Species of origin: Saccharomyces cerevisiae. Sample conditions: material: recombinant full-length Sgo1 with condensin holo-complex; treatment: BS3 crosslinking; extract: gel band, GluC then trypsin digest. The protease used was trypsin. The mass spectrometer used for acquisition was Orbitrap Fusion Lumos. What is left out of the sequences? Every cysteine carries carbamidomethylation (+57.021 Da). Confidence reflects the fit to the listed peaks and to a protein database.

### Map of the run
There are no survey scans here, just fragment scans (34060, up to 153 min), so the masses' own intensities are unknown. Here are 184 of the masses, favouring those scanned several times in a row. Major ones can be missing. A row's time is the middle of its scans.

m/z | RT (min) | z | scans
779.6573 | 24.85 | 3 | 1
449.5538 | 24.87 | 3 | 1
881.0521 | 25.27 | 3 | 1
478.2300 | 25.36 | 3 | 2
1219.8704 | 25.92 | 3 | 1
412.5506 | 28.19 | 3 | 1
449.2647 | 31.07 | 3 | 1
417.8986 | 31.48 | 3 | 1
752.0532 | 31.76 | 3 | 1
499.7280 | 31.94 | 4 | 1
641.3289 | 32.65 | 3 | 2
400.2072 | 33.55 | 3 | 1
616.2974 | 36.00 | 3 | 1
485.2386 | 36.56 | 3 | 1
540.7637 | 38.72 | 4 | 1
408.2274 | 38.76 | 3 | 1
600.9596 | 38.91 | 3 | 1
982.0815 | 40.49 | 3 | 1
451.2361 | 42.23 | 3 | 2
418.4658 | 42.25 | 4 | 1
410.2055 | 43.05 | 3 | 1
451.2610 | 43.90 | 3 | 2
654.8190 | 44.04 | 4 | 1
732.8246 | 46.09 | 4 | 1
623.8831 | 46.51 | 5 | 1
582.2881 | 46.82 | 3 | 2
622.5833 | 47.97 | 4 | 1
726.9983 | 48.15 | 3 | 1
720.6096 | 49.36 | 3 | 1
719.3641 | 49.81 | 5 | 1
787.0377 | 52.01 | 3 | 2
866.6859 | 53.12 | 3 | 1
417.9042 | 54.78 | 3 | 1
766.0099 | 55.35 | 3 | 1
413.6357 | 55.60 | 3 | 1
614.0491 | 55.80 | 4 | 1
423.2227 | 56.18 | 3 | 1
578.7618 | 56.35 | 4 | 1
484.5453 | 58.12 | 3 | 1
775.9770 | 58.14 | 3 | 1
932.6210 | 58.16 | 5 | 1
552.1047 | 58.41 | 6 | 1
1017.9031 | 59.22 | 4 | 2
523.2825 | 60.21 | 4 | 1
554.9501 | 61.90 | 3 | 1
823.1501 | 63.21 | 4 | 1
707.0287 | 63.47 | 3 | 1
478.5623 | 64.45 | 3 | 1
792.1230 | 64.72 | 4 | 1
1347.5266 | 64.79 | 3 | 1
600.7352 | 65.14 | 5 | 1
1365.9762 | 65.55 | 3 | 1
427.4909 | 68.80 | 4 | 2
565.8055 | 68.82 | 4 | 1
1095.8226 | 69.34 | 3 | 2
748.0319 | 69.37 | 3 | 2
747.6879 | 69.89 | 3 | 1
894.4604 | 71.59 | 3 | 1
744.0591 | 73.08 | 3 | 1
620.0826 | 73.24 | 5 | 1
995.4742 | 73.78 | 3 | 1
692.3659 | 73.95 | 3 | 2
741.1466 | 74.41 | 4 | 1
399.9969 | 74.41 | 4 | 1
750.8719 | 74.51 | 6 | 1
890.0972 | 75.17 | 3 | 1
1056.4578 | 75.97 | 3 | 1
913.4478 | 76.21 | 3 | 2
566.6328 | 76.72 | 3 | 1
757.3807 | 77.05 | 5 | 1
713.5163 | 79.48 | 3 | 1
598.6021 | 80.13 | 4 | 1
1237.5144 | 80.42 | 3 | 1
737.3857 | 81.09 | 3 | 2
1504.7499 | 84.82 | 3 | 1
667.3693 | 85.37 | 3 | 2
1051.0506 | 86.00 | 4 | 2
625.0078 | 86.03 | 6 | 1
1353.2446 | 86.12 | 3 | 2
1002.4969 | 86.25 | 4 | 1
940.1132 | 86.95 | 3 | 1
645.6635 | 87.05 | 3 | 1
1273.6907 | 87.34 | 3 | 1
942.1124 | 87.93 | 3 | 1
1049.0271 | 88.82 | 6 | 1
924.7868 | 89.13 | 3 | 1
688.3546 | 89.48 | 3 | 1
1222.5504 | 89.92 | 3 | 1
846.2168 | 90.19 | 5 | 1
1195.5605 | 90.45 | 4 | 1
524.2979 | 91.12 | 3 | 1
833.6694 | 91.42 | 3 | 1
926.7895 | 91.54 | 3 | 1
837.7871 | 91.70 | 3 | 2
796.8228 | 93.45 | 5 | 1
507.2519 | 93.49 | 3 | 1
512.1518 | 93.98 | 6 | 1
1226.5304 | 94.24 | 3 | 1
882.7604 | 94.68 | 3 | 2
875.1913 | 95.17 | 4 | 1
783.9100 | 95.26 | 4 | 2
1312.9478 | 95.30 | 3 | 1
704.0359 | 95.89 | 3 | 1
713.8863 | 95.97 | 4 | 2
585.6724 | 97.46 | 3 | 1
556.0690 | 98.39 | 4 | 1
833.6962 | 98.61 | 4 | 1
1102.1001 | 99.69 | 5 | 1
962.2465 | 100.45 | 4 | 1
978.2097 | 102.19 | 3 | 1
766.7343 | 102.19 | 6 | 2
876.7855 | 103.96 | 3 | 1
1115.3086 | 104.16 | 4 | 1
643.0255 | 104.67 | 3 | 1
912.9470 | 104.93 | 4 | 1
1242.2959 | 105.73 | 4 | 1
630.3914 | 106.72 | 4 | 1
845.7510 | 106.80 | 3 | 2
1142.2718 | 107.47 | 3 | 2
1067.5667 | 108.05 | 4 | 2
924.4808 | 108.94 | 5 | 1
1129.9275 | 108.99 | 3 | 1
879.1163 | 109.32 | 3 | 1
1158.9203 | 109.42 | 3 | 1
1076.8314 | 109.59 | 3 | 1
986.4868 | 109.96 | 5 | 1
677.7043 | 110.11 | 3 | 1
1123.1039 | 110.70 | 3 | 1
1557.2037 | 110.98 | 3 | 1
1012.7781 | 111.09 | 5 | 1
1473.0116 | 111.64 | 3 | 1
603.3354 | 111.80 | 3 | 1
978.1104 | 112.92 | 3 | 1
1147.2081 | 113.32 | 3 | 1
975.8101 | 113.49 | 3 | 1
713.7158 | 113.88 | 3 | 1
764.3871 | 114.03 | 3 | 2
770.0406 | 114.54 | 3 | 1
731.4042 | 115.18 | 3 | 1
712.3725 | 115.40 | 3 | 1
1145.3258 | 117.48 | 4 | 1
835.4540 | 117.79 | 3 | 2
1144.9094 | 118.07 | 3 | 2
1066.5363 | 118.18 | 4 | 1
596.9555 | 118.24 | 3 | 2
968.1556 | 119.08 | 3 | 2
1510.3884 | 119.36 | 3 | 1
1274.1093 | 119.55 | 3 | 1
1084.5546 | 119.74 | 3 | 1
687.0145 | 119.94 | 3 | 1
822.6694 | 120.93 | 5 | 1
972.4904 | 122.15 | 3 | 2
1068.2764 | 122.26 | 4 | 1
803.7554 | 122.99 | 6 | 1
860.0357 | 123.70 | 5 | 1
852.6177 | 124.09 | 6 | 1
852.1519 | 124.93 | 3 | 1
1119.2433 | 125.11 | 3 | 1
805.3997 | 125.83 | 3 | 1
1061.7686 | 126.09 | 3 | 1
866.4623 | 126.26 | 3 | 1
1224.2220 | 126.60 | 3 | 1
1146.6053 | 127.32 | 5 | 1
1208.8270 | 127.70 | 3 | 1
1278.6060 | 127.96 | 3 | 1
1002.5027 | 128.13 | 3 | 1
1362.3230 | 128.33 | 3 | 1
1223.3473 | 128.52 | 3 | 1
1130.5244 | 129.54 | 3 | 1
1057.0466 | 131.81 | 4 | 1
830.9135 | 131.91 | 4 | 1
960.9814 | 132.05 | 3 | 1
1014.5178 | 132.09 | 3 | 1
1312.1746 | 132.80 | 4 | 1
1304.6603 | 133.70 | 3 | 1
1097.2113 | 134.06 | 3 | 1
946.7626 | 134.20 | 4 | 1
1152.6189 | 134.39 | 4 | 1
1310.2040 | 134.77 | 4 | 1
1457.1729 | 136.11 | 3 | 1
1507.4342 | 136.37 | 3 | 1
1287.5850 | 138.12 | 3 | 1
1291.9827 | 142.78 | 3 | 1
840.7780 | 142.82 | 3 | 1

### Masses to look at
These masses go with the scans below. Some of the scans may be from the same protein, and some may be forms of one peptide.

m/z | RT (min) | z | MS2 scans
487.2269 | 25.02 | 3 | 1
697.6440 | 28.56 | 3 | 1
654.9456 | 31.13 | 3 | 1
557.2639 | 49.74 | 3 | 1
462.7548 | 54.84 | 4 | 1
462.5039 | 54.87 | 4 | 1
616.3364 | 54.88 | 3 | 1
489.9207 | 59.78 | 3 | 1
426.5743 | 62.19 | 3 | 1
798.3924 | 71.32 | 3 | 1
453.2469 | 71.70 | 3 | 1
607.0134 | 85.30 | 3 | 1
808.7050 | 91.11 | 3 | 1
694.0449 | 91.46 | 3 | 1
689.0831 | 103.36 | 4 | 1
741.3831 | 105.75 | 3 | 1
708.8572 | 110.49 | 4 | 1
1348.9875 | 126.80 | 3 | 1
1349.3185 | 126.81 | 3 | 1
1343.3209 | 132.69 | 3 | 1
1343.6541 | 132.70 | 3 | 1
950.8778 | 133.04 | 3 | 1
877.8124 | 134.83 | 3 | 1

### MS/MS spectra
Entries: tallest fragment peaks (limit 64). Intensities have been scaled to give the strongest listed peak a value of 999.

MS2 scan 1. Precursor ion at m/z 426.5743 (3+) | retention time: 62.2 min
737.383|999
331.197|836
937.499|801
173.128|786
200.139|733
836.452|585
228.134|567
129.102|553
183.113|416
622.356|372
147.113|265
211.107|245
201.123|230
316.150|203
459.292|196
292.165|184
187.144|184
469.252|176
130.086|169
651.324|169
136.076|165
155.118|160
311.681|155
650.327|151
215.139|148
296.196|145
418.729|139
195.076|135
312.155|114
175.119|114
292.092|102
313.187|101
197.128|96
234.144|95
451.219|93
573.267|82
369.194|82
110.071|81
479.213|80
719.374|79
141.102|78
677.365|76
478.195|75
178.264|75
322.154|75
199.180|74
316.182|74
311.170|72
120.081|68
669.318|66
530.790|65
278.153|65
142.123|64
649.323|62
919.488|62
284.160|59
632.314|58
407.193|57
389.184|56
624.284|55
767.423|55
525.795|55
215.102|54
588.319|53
What each peak is:
y1 +K 147.113
y2 +S 234.144
y3 +P 331.197
y4 +K 459.292
y5 +Y 622.356
y5^2 311.681
y6 +D 737.383
y6^2 369.194
y7 +V 836.452
y7^2 418.729
y8 +T 937.499
y8^2 469.252
y9^2 +I 525.795
b2 +LN 228.134
y1-H2O 129.102
y1-NH3 130.086
y3-H2O 313.187
y6-H2O 719.374
y8-H2O 919.488
b2-NH3 211.107
a2 200.139
internal TV-CO 173.128
internal TV-H2O 183.113
internal IT-CO 187.144
internal IT-H2O 197.128
internal TV 201.123
internal VD 215.102
internal IT 215.139
internal YK 292.165
internal TVD 316.150
internal DYK 407.193
internal TVDY 479.213
Imm-Y 136.076
Likeliest peptide: LNITVDYKPSK
Assignment confidence: 0.99
From: Serine/threonine-protein kinase YPK2/YKR2 (YPK2, P18961)

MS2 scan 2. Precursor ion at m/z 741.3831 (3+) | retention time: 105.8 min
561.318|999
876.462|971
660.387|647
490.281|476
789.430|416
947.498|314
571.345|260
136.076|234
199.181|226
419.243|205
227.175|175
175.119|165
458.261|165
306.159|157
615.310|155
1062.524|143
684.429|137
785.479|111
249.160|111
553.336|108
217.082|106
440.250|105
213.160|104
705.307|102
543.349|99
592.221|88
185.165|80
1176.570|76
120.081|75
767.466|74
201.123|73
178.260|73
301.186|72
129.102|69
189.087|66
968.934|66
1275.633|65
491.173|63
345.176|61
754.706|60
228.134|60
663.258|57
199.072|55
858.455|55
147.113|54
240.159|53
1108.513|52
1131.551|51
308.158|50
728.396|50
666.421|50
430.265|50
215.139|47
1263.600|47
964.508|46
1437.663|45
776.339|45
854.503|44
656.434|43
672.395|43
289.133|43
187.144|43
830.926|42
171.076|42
What each peak is:
y1 +R 175.119
y2 +M 306.159
y3 +I 419.243
y4 +A 490.281
y5 +A 561.318
y6 +V 660.387
y7 +E 789.430
y8 +S 876.462
y9 +A 947.498
y10 +D 1062.524
y11 +N 1176.570
y12 +S 1263.600
y14 +SS 1437.663
b2 +LL 227.175
b5 +SSG 458.261
b6 +I 571.345
b7 +L 684.429
b8 +T 785.479
b13 1275.633
y2-NH3 289.133
y8-H2O 858.455
b5-H2O 440.250
b6-H2O 553.336
b7-H2O 666.421
b8-H2O 767.466
b9-H2O 854.503
a2 199.181
a5 430.265
a6 543.349
a7 656.434
internal TS-H2O 171.076
internal LT-CO 187.144
internal TS 189.087
internal SE-H2O 199.072
internal LS 201.123
internal LT 215.139
internal SE 217.082
internal LSSG 345.176
Likeliest peptide: LLSSGILTSSSNDASEVAAIMR
Assignment confidence: 0.99
From: Serine/threonine-protein kinase YPK2/YKR2 (YPK2, P18961)

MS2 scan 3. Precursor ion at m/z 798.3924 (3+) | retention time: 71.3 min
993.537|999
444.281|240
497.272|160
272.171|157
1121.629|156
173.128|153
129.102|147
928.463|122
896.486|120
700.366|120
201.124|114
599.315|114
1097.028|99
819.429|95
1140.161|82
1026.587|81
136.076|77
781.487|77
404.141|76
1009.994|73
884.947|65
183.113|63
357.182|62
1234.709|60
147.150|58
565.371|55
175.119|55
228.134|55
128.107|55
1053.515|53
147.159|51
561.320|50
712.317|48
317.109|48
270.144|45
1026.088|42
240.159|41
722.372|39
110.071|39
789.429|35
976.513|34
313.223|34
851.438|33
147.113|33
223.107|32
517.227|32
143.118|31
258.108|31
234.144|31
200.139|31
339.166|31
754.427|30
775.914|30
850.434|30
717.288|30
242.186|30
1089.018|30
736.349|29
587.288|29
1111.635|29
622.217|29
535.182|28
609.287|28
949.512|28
What each peak is:
y1 +R 175.119
y2 +P 272.171
y5 +PTE 599.315
y6 +T 700.366
y8 +PV 896.486
y9 +P 993.537
y9^2 497.272
y10 +K 1121.629
y10^2 561.320
y11 +I 1234.709
y14^2 +SND 775.914
y15^2 +S 819.429
y16^2 +M 884.947
y17^2 +S 928.463
y18^2 +Y 1009.994
y19^2 +S 1053.515
y20^2 +S 1097.028
b2 +VT 201.124
y9-NH3 976.513
b2-H2O 183.113
b3-H2O 270.144
a2 173.128
internal IK 242.186
internal SND 317.109
internal SSND 404.141
Imm-Y 136.076
Likeliest peptide: VTSSYSMSSNDIKPPVTPTEPR
Assignment confidence: 0.99
From: GTPase-activating protein GYP1 (GYP1, Q08484)

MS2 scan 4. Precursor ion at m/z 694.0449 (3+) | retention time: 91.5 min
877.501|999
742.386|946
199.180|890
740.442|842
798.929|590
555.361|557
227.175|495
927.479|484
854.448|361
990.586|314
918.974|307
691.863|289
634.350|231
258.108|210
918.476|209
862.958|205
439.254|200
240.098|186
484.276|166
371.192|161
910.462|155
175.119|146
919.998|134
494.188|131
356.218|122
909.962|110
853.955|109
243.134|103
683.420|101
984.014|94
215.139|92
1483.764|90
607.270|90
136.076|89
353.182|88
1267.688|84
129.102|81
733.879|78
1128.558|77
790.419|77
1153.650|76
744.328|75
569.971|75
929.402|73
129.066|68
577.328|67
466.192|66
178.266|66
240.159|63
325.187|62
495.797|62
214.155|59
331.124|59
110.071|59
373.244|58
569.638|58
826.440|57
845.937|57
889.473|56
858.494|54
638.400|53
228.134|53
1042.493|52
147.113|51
What each peak is:
y1 +R 175.119
y5 555.361
y6 +Q 683.420
y7 +G 740.442
y8 +H 877.501
y8^2 439.254
y9 +I 990.586
y9^2 495.797
y10 +Y 1153.650
y10^2 577.328
y11 +N 1267.688
y11^2 634.350
y12^2 +D 691.863
y13 +T 1483.764
y13^2 742.386
y14^2 +I 798.929
y15^2 +Q 862.958
y17^2 +LE 984.014
b2 +LL 227.175
b3 +E 356.218
b4 +Q 484.276
b8 927.479
y13-NH3^2 733.879
y14-NH3^2 790.419
y15-H2O^2 853.955
y15-NH3^2 854.448
y16-H2O^2 918.476
y16-NH3^2 918.974
a2 199.180
internal IT 215.139
internal EQ-H2O 240.098
internal LE 243.134
internal EQ 258.108
internal TDN 331.124
internal LEQ-H2O 353.182
internal LEQ 371.192
internal TDNY 494.188
Imm-H 110.071
Imm-Y 136.076
Likeliest peptide: LLEQITDNYIHGQPGILR
Assignment confidence: 0.99
From: GTPase-activating protein GYP1 (GYP1, Q08484)

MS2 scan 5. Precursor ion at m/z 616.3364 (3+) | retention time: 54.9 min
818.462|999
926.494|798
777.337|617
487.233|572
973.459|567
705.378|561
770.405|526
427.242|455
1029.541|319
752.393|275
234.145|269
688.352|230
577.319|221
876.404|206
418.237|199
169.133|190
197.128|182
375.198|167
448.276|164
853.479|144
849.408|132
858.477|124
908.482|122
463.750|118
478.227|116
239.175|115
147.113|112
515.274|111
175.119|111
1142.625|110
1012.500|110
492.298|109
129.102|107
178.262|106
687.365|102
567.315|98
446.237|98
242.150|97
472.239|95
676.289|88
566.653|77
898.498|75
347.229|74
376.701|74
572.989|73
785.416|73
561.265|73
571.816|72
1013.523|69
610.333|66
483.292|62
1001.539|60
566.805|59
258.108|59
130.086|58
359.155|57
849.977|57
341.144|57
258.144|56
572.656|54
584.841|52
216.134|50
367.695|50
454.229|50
What each peak is:
y1 +K 147.113
y2 +S 234.145
y6 705.378
y7 +L 818.462
b10 1029.541
b10^2 515.274
b11 +L 1142.625
b11^2 571.816
y1-H2O 129.102
y1-NH3 130.086
y2-H2O 216.134
y6-H2O 687.365
y6-NH3 688.352
a10 1001.539
precursor-H2O^3 610.333
internal TQLE 472.239
Likeliest peptide: EGKLASLMAQLTQLESK
Assignment confidence: 0.80
Alternative assignments: EGKLASLMAQLQTLESK 0.10
From: Spindle pole body component 110 (SPC110, P32380), if the peptide is right

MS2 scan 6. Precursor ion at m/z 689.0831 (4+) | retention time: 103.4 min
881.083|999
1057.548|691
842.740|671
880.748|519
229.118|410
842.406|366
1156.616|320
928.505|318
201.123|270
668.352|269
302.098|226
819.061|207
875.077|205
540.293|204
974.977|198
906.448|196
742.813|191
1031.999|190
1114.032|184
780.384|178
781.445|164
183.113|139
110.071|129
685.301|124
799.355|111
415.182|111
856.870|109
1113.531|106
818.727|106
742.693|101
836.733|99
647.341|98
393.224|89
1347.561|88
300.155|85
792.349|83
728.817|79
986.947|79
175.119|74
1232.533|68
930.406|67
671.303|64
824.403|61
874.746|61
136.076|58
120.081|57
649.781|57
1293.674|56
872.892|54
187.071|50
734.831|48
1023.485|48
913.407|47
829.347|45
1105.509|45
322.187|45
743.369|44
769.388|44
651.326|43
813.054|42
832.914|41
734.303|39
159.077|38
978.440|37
What each peak is:
y1 +R 175.119
y2 +F 322.187
y3 +A 393.224
y4 +F 540.293
y5 +Q 668.352
y7 +FI 928.505
y8 +E 1057.548
y9 +V 1156.616
y10 +H 1293.674
y10^2 647.341
y13^2 +QNE 832.914
y14^2 +F 906.448
y15^2 +H 974.977
y16^2 +N 1031.999
y17^2 +Y 1113.531
y17^3 742.693
y18^3 +L 780.384
y19^3 +D 818.727
y20^3 +A 842.406
y21^3 +D 880.748
b2 +ID 229.118
b3 +A 300.155
b4 +D 415.182
b13^2 799.355
b15^2 +VE 913.407
b16^2 +F 986.947
y5-NH3 651.326
y13-NH3^2 824.403
y16-NH3^2 1023.485
b16-NH3^2 978.440
a2 201.123
internal DA-CO 159.077
internal DA 187.071
internal DAD 302.098
Imm-H 110.071
Imm-F 120.081
Imm-Y 136.076
y19^3+i 819.061
y20^3+i 842.740
y21^3+i 881.083
y17^2+i 1114.032
Likeliest peptide: IDADLYNHFQNEHVEFIQFAFR
Assignment confidence: 0.99
From: GTPase-activating protein GYP1 (GYP1, Q08484)

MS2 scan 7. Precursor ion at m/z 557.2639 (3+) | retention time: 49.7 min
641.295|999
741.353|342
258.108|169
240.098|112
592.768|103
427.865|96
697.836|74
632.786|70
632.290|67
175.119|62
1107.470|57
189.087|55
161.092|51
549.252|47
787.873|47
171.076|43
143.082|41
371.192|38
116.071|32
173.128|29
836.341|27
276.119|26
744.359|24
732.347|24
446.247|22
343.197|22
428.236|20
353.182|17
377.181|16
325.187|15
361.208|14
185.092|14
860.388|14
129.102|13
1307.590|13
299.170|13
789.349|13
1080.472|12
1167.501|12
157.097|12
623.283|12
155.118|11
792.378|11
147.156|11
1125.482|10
What each peak is:
y1 +R 175.119
y3 +RD 446.247
y10^2 549.252
y11^2 +S 592.768
y12^2 +P 641.295
y13^2 +L 697.836
y14^2 +S 741.353
b2 +ST 189.087
b3 +S 276.119
y3-H2O 428.236
y7-NH3 789.349
y8-NH3 860.388
y10-NH3 1080.472
y11-NH3 1167.501
y12-H2O^2 632.290
y12-NH3^2 632.786
y14-H2O^2 732.347
b2-H2O 171.076
b3-H2O 258.108
b4-H2O 371.192
a2 161.092
internal PS-CO 157.097
internal PS 185.092
Likeliest peptide: STSLPSGYASSADRDR
Assignment confidence: 0.90
From: GTPase-activating protein GYP1 (GYP1, Q08484)

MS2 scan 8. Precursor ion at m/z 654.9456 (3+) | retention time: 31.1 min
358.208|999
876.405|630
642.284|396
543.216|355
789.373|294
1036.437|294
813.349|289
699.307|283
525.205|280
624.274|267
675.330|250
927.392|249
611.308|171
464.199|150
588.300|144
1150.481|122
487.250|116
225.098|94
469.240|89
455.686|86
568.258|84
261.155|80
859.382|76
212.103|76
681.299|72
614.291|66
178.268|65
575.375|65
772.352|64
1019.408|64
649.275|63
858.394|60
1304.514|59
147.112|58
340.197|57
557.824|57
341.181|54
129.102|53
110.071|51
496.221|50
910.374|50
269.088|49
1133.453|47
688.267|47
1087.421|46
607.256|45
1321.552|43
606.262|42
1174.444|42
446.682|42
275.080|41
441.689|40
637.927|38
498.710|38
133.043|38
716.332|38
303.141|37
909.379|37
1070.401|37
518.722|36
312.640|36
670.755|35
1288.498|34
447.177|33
What each peak is:
y1 +K 147.112
y2 +N 261.155
y3 +P 358.208
y4 +E 487.250
y5 +T 588.300
y6 +S 675.330
y7 +N 789.373
y8 +S 876.405
y9 +C 1036.437
y9^2 518.722
y10 +N 1150.481
y12 +GN 1321.552
b2 +HS 225.098
b6 543.216
b7 +V 642.284
b8 +G 699.307
b9 +N 813.349
b10 +N 927.392
b10^2 464.199
b11 +C 1087.421
b12 +S 1174.444
b13 +N 1288.498
b14^2 +S 688.267
y1-H2O 129.102
y3-H2O 340.197
y3-NH3 341.181
y4-H2O 469.240
y7-NH3 772.352
y8-H2O 858.394
y8-NH3 859.382
y9-NH3 1019.408
y10-NH3 1133.453
y12-NH3 1304.514
b6-H2O 525.205
b7-H2O 624.274
b7-H2O^2 312.640
b8-H2O 681.299
b10-H2O 909.379
b10-NH3^2 455.686
b11-NH3 1070.401
a7 614.291
precursor-NH3^3 649.275
internal PN 212.103
internal NC 275.080
Imm-H 110.071
Imm-C(cam) 133.043
Likeliest peptide: HSSSGSVGNNCSNSTEPNK
Assignment confidence: 0.99
From: GTPase-activating protein GYP1 (GYP1, Q08484)

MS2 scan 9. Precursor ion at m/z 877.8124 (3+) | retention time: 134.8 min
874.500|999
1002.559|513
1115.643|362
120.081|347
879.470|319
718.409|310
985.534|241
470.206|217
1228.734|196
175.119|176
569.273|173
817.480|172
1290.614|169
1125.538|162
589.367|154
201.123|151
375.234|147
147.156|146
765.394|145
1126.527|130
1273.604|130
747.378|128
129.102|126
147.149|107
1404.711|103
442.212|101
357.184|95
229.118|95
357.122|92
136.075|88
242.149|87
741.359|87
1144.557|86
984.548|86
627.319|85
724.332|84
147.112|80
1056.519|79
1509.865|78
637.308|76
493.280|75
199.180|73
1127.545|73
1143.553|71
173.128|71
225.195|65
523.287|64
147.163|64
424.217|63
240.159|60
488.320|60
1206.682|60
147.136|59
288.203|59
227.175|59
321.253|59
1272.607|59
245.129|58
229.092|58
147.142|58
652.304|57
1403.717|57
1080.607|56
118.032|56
What each peak is:
y1 +R 175.119
y2 +L 288.203
y3 +S 375.234
y4 +L 488.320
y5 +T 589.367
y6 +E 718.409
y7 +V 817.480
y8 +G 874.500
y9 +Q 1002.559
y10 +L 1115.643
y11 +L 1228.734
b2 +DL 229.118
b6 627.319
b7 +N 741.359
b10 +PFA 1056.519
b11 +S 1143.553
b12 +F 1290.614
b13 +L 1403.717
y9-H2O 984.548
y9-NH3 985.534
b7-NH3 724.332
b11-H2O 1125.538
b11-NH3 1126.527
b12-H2O 1272.607
b12-NH3 1273.604
a2 201.123
internal LL-CO 199.180
internal LL 227.175
internal LQ 242.149
internal PF 245.129
Imm-F 120.081
b11+i 1144.557
Likeliest peptide: DLGPLMNPFASFLLLQGVETLSLR
Assignment confidence: 0.99
From: Homocysteine/cysteine synthase (MET17, P06106)

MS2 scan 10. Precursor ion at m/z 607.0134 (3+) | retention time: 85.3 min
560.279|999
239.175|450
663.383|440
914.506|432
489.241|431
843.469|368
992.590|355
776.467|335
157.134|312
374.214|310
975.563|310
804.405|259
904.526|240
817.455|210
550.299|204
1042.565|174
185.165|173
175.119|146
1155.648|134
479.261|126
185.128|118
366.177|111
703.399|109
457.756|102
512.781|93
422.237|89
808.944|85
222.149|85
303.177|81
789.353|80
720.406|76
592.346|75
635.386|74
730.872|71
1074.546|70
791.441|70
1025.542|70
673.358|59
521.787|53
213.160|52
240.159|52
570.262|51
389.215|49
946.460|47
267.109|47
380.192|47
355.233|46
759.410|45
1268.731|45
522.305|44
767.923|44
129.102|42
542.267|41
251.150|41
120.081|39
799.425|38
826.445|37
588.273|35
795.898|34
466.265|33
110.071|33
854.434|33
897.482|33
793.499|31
What each peak is:
y8 992.590
y10 +YI 1268.731
y11^2 +H 703.399
y12^2 +E 767.923
y13^2 +V 817.455
b2 +AI 185.128
b5 +VEH 550.299
b7 +YI 826.445
y1-H2O 129.102
y8-NH3 975.563
y12-NH3^2 759.410
y13-NH3^2 808.944
a2 157.134
a5 522.305
internal VEH 366.177
internal IVEH 479.261
Imm-H 110.071
Likeliest peptide: AIVEHYIRDKYILGK with an M+1 precursor
Assignment confidence: 0.60
Alternative assignments: something unlisted 0.40
From: Protein GTS1 (GTS1, P40956), if the peptide is right

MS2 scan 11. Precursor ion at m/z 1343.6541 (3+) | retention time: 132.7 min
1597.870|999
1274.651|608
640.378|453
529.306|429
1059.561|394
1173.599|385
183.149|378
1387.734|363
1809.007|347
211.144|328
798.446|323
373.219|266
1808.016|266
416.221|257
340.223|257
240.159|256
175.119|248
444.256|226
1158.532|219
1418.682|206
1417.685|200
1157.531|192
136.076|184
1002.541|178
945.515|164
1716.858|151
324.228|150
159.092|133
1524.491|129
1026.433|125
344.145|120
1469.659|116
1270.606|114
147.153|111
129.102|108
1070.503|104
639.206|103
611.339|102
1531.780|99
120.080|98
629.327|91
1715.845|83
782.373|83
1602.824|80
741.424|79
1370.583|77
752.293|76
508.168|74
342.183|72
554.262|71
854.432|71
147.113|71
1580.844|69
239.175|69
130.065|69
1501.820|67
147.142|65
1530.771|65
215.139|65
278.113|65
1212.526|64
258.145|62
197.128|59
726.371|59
What each peak is:
y1 +R 175.119
y3 +PT 373.219
y4 +A 444.256
y6 +PV 640.378
y7 +T 741.424
y8 +G 798.446
y9 +F 945.515
y10 +G 1002.541
y11 +G 1059.561
y12 +N 1173.599
y13 +T 1274.651
y14 +L 1387.734
y16 +PI 1597.870
y18 +PI 1808.016
b4 554.262
b6 +LD 782.373
b8 +ED 1026.433
b9 +W 1212.526
b11 +SA 1370.583
b12 +V 1469.659
y16-NH3 1580.844
internal PI-CO 183.149
internal PV 197.128
internal PI 211.144
internal LT 215.139
internal SAV 258.145
internal YN 278.113
internal IPI 324.228
internal MPI 342.183
internal DLD 344.145
internal DDYN 508.168
Imm-F 120.080
Imm-Y 136.076
Imm-W 159.092
y18+i 1809.007
Likeliest peptide: YFKDLDEDWSAVIDDYNMPIPILTNGGFGTPVAPTR with an M+1 precursor
Assignment confidence: 0.98
From: GTPase-activating protein GYP1 (GYP1, Q08484)

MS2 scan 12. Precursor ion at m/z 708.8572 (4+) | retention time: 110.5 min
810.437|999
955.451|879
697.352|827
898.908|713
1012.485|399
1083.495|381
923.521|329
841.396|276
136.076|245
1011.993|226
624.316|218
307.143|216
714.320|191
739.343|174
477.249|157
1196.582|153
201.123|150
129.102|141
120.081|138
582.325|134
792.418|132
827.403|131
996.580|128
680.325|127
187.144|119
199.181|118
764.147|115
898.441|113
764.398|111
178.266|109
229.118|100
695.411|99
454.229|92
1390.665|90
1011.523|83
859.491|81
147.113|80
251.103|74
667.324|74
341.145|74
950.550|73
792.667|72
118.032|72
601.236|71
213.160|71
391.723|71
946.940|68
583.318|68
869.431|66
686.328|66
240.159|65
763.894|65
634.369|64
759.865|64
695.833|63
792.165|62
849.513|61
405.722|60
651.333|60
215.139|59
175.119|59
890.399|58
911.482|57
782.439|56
What each peak is:
y1 +K 147.113
y2 +C 307.143
y4 +GL 477.249
y5 +F 624.316
y6 +D 739.343
y9 +ALC 1083.495
y10 +I 1196.582
y11^2 +H 667.324
y12 +G 1390.665
y12^2 695.833
y13^2 +Q 759.865
y14^2 +Y 841.396
y15^2 +D 898.908
y16^2 +L 955.451
y17^2 +L 1011.993
b2 +DL 229.118
b6 697.352
b7 +I 810.437
b7^2 405.722
b8 +L 923.521
y1-H2O 129.102
y15-NH3^2 890.399
y16-NH3^2 946.940
b6-NH3 680.325
b7-H2O 792.418
a2 201.123
a7 782.439
internal PEN 341.145
internal PENI 454.229
Imm-F 120.081
Imm-Y 136.076
Likeliest peptide: DLKPENILLDYQGHIALCDFGLCK
Assignment confidence: 0.99
From: Serine/threonine-protein kinase YPK2/YKR2 (YPK2, P18961) (or a close relative)

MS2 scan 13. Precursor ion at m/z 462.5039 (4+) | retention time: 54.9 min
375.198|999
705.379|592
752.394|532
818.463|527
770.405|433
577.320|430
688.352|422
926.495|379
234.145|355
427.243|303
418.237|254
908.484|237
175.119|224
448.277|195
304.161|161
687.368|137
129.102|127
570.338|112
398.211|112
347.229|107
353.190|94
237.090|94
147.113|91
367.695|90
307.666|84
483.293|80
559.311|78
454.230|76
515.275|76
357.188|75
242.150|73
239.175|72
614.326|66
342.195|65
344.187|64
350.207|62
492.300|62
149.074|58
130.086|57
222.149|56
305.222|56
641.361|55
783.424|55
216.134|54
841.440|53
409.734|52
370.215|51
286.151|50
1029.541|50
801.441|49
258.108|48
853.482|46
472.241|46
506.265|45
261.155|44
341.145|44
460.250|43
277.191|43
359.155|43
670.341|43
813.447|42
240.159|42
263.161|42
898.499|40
What each peak is:
y1 +K 147.113
y2 +S 234.145
y5 +TLE 577.320
y6 +Q 705.379
y6^2 353.190
y7 +L 818.463
y7^2 409.734
b7^2 350.207
b10 +MAQ 1029.541
b10^2 515.275
y1-H2O 129.102
y1-NH3 130.086
y2-H2O 216.134
y5-H2O 559.311
y6-H2O 687.368
y6-NH3 688.352
y6-H2O^2 344.187
y7-NH3 801.441
b10-H2O^2 506.265
internal QTLE 472.241
Likeliest peptide: EGKLASLMAQLQTLESK
Assignment confidence: 0.40
Alternative assignments: EGKLASLMAQLTQLESK 0.35; something unlisted 0.25

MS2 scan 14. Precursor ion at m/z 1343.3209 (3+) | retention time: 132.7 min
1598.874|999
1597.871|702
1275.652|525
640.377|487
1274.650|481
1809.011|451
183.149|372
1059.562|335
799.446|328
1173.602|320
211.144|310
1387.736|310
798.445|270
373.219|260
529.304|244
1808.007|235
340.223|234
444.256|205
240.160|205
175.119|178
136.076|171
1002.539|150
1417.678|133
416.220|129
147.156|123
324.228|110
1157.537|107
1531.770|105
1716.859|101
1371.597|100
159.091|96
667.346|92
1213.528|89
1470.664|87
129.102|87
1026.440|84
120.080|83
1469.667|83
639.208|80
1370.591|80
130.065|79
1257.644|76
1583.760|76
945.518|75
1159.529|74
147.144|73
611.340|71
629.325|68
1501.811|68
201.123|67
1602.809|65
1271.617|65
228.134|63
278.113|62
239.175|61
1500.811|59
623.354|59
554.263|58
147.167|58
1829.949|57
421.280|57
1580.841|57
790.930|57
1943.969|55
What each peak is:
y1 +R 175.119
y3 +PT 373.219
y4 +A 444.256
y6 +PV 640.377
y8 +GT 798.445
y9 +F 945.518
y10 +G 1002.539
y11 +G 1059.562
y12 +N 1173.602
y13 +T 1274.650
y14 +L 1387.736
y15 +I 1500.811
y16 +P 1597.871
y16^2 799.446
y18 +PI 1808.007
b4 554.263
b5 +L 667.346
b8 +DED 1026.440
b11 +WSA 1370.591
b12 +V 1469.667
y6-NH3 623.354
y16-NH3 1580.841
y16-NH3^2 790.930
internal PI-CO 183.149
internal PI 211.144
internal YN 278.113
internal IPI 324.228
internal PIPI 421.280
Imm-F 120.080
Imm-Y 136.076
Imm-W 159.091
y13+i 1275.652
b11+i 1371.597
b12+i 1470.664
y15+i 1501.811
y16+i 1598.874
y18+i 1809.011
Likeliest peptide: YFKDLDEDWSAVIDDYNMPIPILTNGGFGTPVAPTR
Assignment confidence: 0.99
From: GTPase-activating protein GYP1 (GYP1, Q08484)

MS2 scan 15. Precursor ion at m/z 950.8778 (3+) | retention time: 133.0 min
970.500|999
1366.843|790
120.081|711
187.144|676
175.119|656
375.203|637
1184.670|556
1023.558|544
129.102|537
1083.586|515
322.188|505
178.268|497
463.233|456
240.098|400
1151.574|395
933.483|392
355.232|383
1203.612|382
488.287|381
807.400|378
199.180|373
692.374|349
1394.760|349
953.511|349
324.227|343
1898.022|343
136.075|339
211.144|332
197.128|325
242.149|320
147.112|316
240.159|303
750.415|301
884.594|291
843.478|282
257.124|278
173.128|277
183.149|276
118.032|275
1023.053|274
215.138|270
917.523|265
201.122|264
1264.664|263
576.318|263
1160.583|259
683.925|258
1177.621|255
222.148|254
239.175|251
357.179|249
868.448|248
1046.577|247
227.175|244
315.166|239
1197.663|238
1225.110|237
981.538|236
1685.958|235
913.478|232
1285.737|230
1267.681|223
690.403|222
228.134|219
What each peak is:
y1 +R 175.119
y8 884.594
y13 1366.843
y13^2 683.925
y16 +GFD 1685.958
y16^2 843.478
y18 +PD 1898.022
y19^2 +F 1023.053
y22^2 +PLL 1184.670
b2 +IL 227.175
b3 +Q 355.232
a2 199.180
internal AKD 315.166
internal PLL 324.227
Imm-F 120.081
y19^2+i 1023.558
Likeliest peptide: ILQQPLLFPDGFDPAAKDLLIGLLSR
Assignment confidence: 0.90
From: Serine/threonine-protein kinase YPK2/YKR2 (YPK2, P18961)

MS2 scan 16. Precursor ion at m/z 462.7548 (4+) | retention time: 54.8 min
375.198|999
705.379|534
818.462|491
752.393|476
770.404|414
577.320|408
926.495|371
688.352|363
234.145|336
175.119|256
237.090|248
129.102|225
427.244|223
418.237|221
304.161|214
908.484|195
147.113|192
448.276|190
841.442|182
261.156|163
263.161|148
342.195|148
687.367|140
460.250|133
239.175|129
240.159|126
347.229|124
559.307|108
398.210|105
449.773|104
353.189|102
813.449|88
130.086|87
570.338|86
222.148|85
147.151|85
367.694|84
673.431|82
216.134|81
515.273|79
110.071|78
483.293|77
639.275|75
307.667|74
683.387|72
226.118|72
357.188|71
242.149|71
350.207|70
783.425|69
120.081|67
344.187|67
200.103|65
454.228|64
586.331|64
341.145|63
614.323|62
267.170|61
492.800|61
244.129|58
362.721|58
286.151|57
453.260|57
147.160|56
What each peak is:
y1 +K 147.113
y2 +S 234.145
y6 705.379
y6^2 353.189
y7 +L 818.462
b7^2 350.207
b10^2 +MAQ 515.273
y1-H2O 129.102
y1-NH3 130.086
y2-H2O 216.134
y6-H2O 687.367
y6-NH3 688.352
y6-H2O^2 344.187
Likeliest peptide: EGKLASLMAQLTQLESK with an M+1 precursor
Assignment confidence: 0.50
Alternative assignments: EGKLASLMAQLQTLESK with an M+1 precursor 0.30; something unlisted 0.20
From: Spindle pole body component 110 (SPC110, P32380), if the peptide is right

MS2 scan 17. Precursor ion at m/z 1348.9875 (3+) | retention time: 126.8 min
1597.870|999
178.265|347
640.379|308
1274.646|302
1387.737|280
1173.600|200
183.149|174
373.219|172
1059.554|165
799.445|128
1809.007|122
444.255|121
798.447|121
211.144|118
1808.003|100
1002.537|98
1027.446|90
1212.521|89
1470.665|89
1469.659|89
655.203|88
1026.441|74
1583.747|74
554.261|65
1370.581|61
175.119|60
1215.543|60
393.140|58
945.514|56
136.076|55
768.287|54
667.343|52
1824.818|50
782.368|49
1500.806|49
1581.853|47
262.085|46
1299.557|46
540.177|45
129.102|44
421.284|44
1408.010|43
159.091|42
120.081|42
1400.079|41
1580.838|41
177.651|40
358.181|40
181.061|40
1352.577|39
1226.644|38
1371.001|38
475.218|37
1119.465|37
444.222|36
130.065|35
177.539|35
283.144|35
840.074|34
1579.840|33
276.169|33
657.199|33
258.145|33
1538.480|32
What each peak is:
y1 +R 175.119
y2 +T 276.169
y3 +P 373.219
y4 +A 444.255
y6 +PV 640.379
y8 +GT 798.447
y9 +F 945.514
y10 +G 1002.537
y11 +G 1059.554
y12 +N 1173.600
y13 +T 1274.646
y14 +L 1387.737
y15 +I 1500.806
y16 +P 1597.870
y16^2 799.445
y18 +PI 1808.003
b4 554.261
b5 +L 667.343
b6 +D 782.368
b8 +ED 1026.441
b9 +W 1212.521
b10 +S 1299.557
b11 +A 1370.581
b12 +V 1469.659
y16-NH3 1580.838
b11-H2O 1352.577
a2 283.144
internal PI-CO 183.149
internal PI 211.144
internal SAV 258.145
internal NM[+15.9949] 262.085
internal M[+15.9949]PI 358.181
internal DYN 393.140
internal PIPI 421.284
internal WSAV 444.222
internal DYNM[+15.9949] 540.177
Imm-F 120.081
Imm-Y 136.076
Imm-W 159.091
b8+i 1027.446
b12+i 1470.665
y16-NH3+i 1581.853
y18+i 1809.007
Likeliest peptide: YFKDLDEDWSAVIDDYNM[+15.9949]PIPILTNGGFGTPVAPTR with an M+1 precursor
Assignment confidence: 0.90
Alternative assignments: YFKDLDEDWSAVIDDYN[+0.9840]M[+15.9949]PIPILTNGGFGTPVAPTR 0.05
From: GTPase-activating protein GYP1 (GYP1, Q08484)

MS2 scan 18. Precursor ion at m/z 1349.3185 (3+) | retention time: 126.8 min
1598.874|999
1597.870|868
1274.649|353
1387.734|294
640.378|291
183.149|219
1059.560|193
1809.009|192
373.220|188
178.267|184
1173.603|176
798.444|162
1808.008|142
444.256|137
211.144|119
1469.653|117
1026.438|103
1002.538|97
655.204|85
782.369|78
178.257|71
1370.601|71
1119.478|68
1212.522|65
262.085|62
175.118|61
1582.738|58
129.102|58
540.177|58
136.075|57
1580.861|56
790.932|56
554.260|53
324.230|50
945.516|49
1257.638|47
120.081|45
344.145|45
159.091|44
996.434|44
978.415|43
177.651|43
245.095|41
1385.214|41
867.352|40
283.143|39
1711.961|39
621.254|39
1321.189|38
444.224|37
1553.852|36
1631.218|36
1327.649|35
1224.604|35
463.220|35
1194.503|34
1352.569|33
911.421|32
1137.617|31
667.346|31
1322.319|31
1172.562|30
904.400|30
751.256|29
What each peak is:
y1 +R 175.118
y3 +PT 373.220
y4 +A 444.256
y6 +PV 640.378
y8 +GT 798.444
y9 +F 945.516
y10 +G 1002.538
y11 +G 1059.560
y12 +N 1173.603
y13 +T 1274.649
y14 +L 1387.734
y16 +PI 1597.870
y18 +PI 1808.008
b4 554.260
b5 +L 667.346
b6 +D 782.369
b7 +E 911.421
b8 +D 1026.438
b9 +W 1212.522
b11 +SA 1370.601
b12 +V 1469.653
b13 +I 1582.738
y16-NH3^2 790.932
b9-H2O 1194.503
b11-H2O 1352.569
a2 283.143
internal PI-CO 183.149
internal PI 211.144
internal M[+15.9949]P 245.095
internal NM[+15.9949] 262.085
internal IPI 324.230
internal DLD 344.145
internal WSAV 444.224
internal DYNM[+15.9949] 540.177
Imm-F 120.081
Imm-Y 136.075
Imm-W 159.091
y16+i 1598.874
y18+i 1809.009
Likeliest peptide: YFKDLDEDWSAVIDDYNM[+15.9949]PIPILTNGGFGTPVAPTR with an M+2 precursor
Assignment confidence: 0.95
Alternative assignments: YFKDLDEDWSAVIDDYN[+0.9840]M[+15.9949]PIPILTNGGFGTPVAPTR with an M+1 precursor 0.05
From: GTPase-activating protein GYP1 (GYP1, Q08484)

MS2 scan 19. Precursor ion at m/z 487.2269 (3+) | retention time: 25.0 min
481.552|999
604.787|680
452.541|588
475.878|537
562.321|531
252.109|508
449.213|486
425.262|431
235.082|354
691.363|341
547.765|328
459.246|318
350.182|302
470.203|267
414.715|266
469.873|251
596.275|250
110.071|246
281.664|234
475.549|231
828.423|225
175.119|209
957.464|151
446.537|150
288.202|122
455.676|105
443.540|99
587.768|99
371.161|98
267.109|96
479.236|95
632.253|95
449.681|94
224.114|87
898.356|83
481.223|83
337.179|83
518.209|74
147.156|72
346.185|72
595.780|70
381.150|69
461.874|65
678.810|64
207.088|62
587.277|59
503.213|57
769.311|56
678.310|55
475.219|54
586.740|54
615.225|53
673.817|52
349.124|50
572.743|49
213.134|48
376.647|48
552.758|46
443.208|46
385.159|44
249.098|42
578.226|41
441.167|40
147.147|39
What each peak is:
y1 +R 175.119
y2 +I 288.202
y3 +H 425.262
y3^2 213.134
y4 +H 562.321
y4^2 281.664
y5 +E 691.363
y5^2 346.185
y6 +H 828.423
y6^2 414.715
y7 +E 957.464
y7^2 479.236
y8^2 +H 547.765
y9^2 +N 604.787
y10^3 +H 449.213
b2 +NH 252.109
b4 +NH 503.213
b5 +E 632.253
b6 +H 769.311
b6^2 385.159
b7 +E 898.356
b7^2 449.681
b8^2 +H 518.209
b9^2 +H 586.740
y5-H2O^2 337.179
y9-H2O^2 595.780
y9-NH3^2 596.275
b2-NH3 235.082
b3-NH3 349.124
b5-NH3 615.225
b6-NH3^2 376.647
b7-NH3^2 441.167
b9-NH3^2 578.226
a2 224.114
a4 475.219
precursor-H2O^3 481.223
precursor-NH3^3 481.552
internal HE-H2O 249.098
internal HE 267.109
internal NHE 381.150
Imm-H 110.071
Likeliest peptide: NHNHEHEHHIR
Assignment confidence: 0.99
From: Serine/threonine-protein kinase YPK2/YKR2 (YPK2, P18961)

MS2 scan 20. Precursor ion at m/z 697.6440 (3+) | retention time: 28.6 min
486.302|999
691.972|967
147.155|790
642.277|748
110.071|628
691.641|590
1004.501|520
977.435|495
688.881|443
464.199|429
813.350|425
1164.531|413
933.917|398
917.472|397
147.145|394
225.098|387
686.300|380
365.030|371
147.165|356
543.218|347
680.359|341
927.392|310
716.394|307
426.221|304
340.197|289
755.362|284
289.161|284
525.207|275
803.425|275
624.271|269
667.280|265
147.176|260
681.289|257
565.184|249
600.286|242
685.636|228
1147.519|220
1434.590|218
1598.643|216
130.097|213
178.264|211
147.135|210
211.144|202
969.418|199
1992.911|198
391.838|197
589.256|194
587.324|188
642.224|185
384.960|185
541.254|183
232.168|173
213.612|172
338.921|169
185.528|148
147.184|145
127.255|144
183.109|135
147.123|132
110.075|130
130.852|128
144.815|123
Compared with scan 8, the neutral mass is about 128.10 Da heavier. Shared peaks include scan 8's b2, b6, b9, b10 and b10^2. Shifted by that mass: scan 8's y3 to 486.302 (y4 here), y5 to 716.394 (y6 here), y6 to 803.425 (y7 here), y7 to 917.472 (y8 here), y8 to 1004.501 (y9 here).
What each peak is:
y4 486.302
y6 +TE 716.394
y7 +S 803.425
y8 +N 917.472
y9 +S 1004.501
y10 +C 1164.531
y18^2 933.917
y19^2 +S 977.435
b2 +HS 225.098
b6 543.218
b9 +VGN 813.350
b10 +N 927.392
b10^2 464.199
b6-H2O 525.207
b7-H2O 624.271
b8-H2O 681.289
precursor-H2O^3 691.641
precursor-NH3^3 691.972
internal PNK 340.197
Imm-H 110.071
Likeliest peptide: HSSSGSVGNNCSNSTEPNKK
Assignment confidence: 0.99
From: GTPase-activating protein GYP1 (GYP1, Q08484)

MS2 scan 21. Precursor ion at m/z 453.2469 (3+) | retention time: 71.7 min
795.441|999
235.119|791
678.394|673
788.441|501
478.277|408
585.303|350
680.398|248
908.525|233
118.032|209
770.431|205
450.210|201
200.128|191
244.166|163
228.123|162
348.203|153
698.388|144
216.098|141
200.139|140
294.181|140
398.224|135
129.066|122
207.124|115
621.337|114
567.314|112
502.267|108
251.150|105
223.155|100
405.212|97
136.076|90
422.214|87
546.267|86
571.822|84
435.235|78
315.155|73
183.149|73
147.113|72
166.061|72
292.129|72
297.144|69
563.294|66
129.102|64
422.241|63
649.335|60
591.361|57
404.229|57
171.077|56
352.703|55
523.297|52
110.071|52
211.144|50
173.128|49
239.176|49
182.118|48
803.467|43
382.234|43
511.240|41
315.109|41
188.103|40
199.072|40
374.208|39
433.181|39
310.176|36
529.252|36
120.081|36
What each peak is:
y1 +K 147.113
y2 +F 294.181
y3 +Q 422.241
y4 +Y 585.303
y5 +L 698.388
y6 +P 795.441
y6^2 398.224
y7 +I 908.525
y8^2 +H 523.297
y9^2 +P 571.822
b2 +TN 216.098
b4 +PH 450.210
b5 +I 563.294
y1-H2O 129.102
y3-H2O 404.229
y3-NH3 405.212
b2-NH3 199.072
b4-NH3 433.181
b5-NH3 546.267
a2 188.103
a4 422.214
internal PHI 348.203
internal PLY 374.208
internal PLYQ 502.267
internal PLYQF 649.335
Imm-H 110.071
Imm-F 120.081
Imm-Y 136.076
Likeliest peptide: TNPHIPLYQFK
Assignment confidence: 0.99
From: GTPase-activating protein GYP1 (GYP1, Q08484)

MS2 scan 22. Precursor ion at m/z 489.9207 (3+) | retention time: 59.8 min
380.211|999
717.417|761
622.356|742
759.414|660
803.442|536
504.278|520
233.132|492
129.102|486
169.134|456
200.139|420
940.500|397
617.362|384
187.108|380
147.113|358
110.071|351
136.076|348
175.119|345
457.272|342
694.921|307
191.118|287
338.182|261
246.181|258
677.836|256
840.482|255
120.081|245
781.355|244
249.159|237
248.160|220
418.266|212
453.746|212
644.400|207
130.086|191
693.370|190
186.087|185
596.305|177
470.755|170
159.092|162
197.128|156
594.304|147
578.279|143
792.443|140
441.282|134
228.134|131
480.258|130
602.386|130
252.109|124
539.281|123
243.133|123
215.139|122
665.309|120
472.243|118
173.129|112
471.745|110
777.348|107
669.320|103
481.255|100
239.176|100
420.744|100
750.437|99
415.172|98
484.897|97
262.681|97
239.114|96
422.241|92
What each peak is:
y1 +R 175.119
y4 +SLE 504.278
y5 +I 617.362
y6 +W 803.442
y7 +H 940.500
y7^2 470.755
y8^2 +H 539.281
y9^2 +N 596.305
y10^2 +Y 677.836
b5 665.309
y10-NH3^2 669.320
a2 249.159
internal YNH 415.172
Imm-H 110.071
Imm-Y 136.076
Imm-W 159.092
Likeliest peptide: LYNHHWISLER
Assignment confidence: 0.99
From: Serine/threonine-protein kinase YPK2/YKR2 (YPK2, P18961)

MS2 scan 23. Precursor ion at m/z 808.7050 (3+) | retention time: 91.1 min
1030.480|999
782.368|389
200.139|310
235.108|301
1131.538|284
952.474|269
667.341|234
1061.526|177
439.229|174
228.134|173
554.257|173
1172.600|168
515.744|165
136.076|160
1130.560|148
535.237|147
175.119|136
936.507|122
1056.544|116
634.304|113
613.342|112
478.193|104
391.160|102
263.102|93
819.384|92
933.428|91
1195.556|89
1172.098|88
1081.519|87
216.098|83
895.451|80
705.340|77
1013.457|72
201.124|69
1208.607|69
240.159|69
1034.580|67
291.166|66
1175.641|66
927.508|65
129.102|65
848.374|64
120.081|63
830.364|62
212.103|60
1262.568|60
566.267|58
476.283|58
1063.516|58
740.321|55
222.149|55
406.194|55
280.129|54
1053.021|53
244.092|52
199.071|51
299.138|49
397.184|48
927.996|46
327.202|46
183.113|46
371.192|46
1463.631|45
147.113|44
What each peak is:
y1 +K 147.113
y3 +SG 291.166
y4 +D 406.194
y5 +E 535.237
y6 +V 634.304
y7 +A 705.340
y8 +N 819.384
y9 +N 933.428
y10 +P 1030.480
y10^2 515.744
y11^2 +T 566.267
y12 +M 1262.568
y14 +SN 1463.631
b2 +DF 263.102
b3 +Q 391.160
b4 +S 478.193
b8 848.374
y1-H2O 129.102
y10-NH3 1013.457
b8-H2O 830.364
a2 235.108
internal LS-H2O 183.113
internal LS 201.124
internal PN 212.103
internal QS 216.098
internal PTTA 371.192
internal PNNA 397.184
Imm-F 120.081
Likeliest peptide: DFQSPTTALSNMTPNNAVEDSGK
Assignment confidence: 0.99
From: GTPase-activating protein GYP1 (GYP1, Q08484)

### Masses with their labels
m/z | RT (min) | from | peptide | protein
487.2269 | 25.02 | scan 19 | NHNHEHEHHIR | YPK2
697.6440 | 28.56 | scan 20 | HSSSGSVGNNCSNSTEPNKK | GYP1
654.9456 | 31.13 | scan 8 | HSSSGSVGNNCSNSTEPNK | GYP1
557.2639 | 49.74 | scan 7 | STSLPSGYASSADRDR | GYP1
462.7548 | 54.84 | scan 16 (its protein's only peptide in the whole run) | EGKLASLMAQLTQLESK with an M+1 precursor (uncertain) | SPC110, if the peptide is right (rests on one peptide)
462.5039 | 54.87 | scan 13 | EGKLASLMAQLQTLESK (only a guess) | -
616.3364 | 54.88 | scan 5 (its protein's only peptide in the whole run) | EGKLASLMAQLTQLESK (uncertain) | SPC110, if the peptide is right (rests on one peptide)
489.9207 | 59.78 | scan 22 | LYNHHWISLER | YPK2
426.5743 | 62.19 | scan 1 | LNITVDYKPSK | YPK2
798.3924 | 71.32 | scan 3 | VTSSYSMSSNDIKPPVTPTEPR | GYP1
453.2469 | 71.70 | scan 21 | TNPHIPLYQFK | GYP1
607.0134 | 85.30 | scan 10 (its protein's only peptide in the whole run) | AIVEHYIRDKYILGK with an M+1 precursor (uncertain) | GTS1, if the peptide is right (rests on one peptide)
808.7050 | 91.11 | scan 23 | DFQSPTTALSNMTPNNAVEDSGK | GYP1
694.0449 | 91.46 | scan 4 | LLEQITDNYIHGQPGILR | GYP1
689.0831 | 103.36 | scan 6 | IDADLYNHFQNEHVEFIQFAFR | GYP1
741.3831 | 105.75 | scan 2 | LLSSGILTSSSNDASEVAAIMR | YPK2
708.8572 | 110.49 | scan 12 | DLKPENILLDYQGHIALCDFGLCK | YPK2 (or a close relative)
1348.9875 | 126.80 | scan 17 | YFKDLDEDWSAVIDDYNM[+15.9949]PIPILTNGGFGTPVAPTR with an M+1 precursor | GYP1
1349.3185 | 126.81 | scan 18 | YFKDLDEDWSAVIDDYNM[+15.9949]PIPILTNGGFGTPVAPTR with an M+2 precursor | GYP1
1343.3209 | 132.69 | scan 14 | YFKDLDEDWSAVIDDYNMPIPILTNGGFGTPVAPTR | GYP1
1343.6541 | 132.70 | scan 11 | YFKDLDEDWSAVIDDYNMPIPILTNGGFGTPVAPTR with an M+1 precursor | GYP1
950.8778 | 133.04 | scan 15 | ILQQPLLFPDGFDPAAKDLLIGLLSR | YPK2
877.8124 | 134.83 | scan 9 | DLGPLMNPFASFLLLQGVETLSLR | MET17

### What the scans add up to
- Scans 1, 2, 12, 15, 19 and 22: 6 peptides of Serine/threonine-protein kinase YPK2/YKR2 (YPK2, P18961). These scans cover residues 49-59, 143-164, 310-320, 325-335, 467-490 and 554-579 of its 677 residues. 1 of the peptides could also come from a close relative.
- Scans 3, 4, 6, 7, 8, 11, 14, 17, 18, 20, 21 and 23: 9 peptides of GTPase-activating protein GYP1 (GYP1, Q08484). These scans cover residues 51-66, 129-148, 152-187, 344-354, 432-449, 461-482, 512-533 and 543-565 of its 637 residues.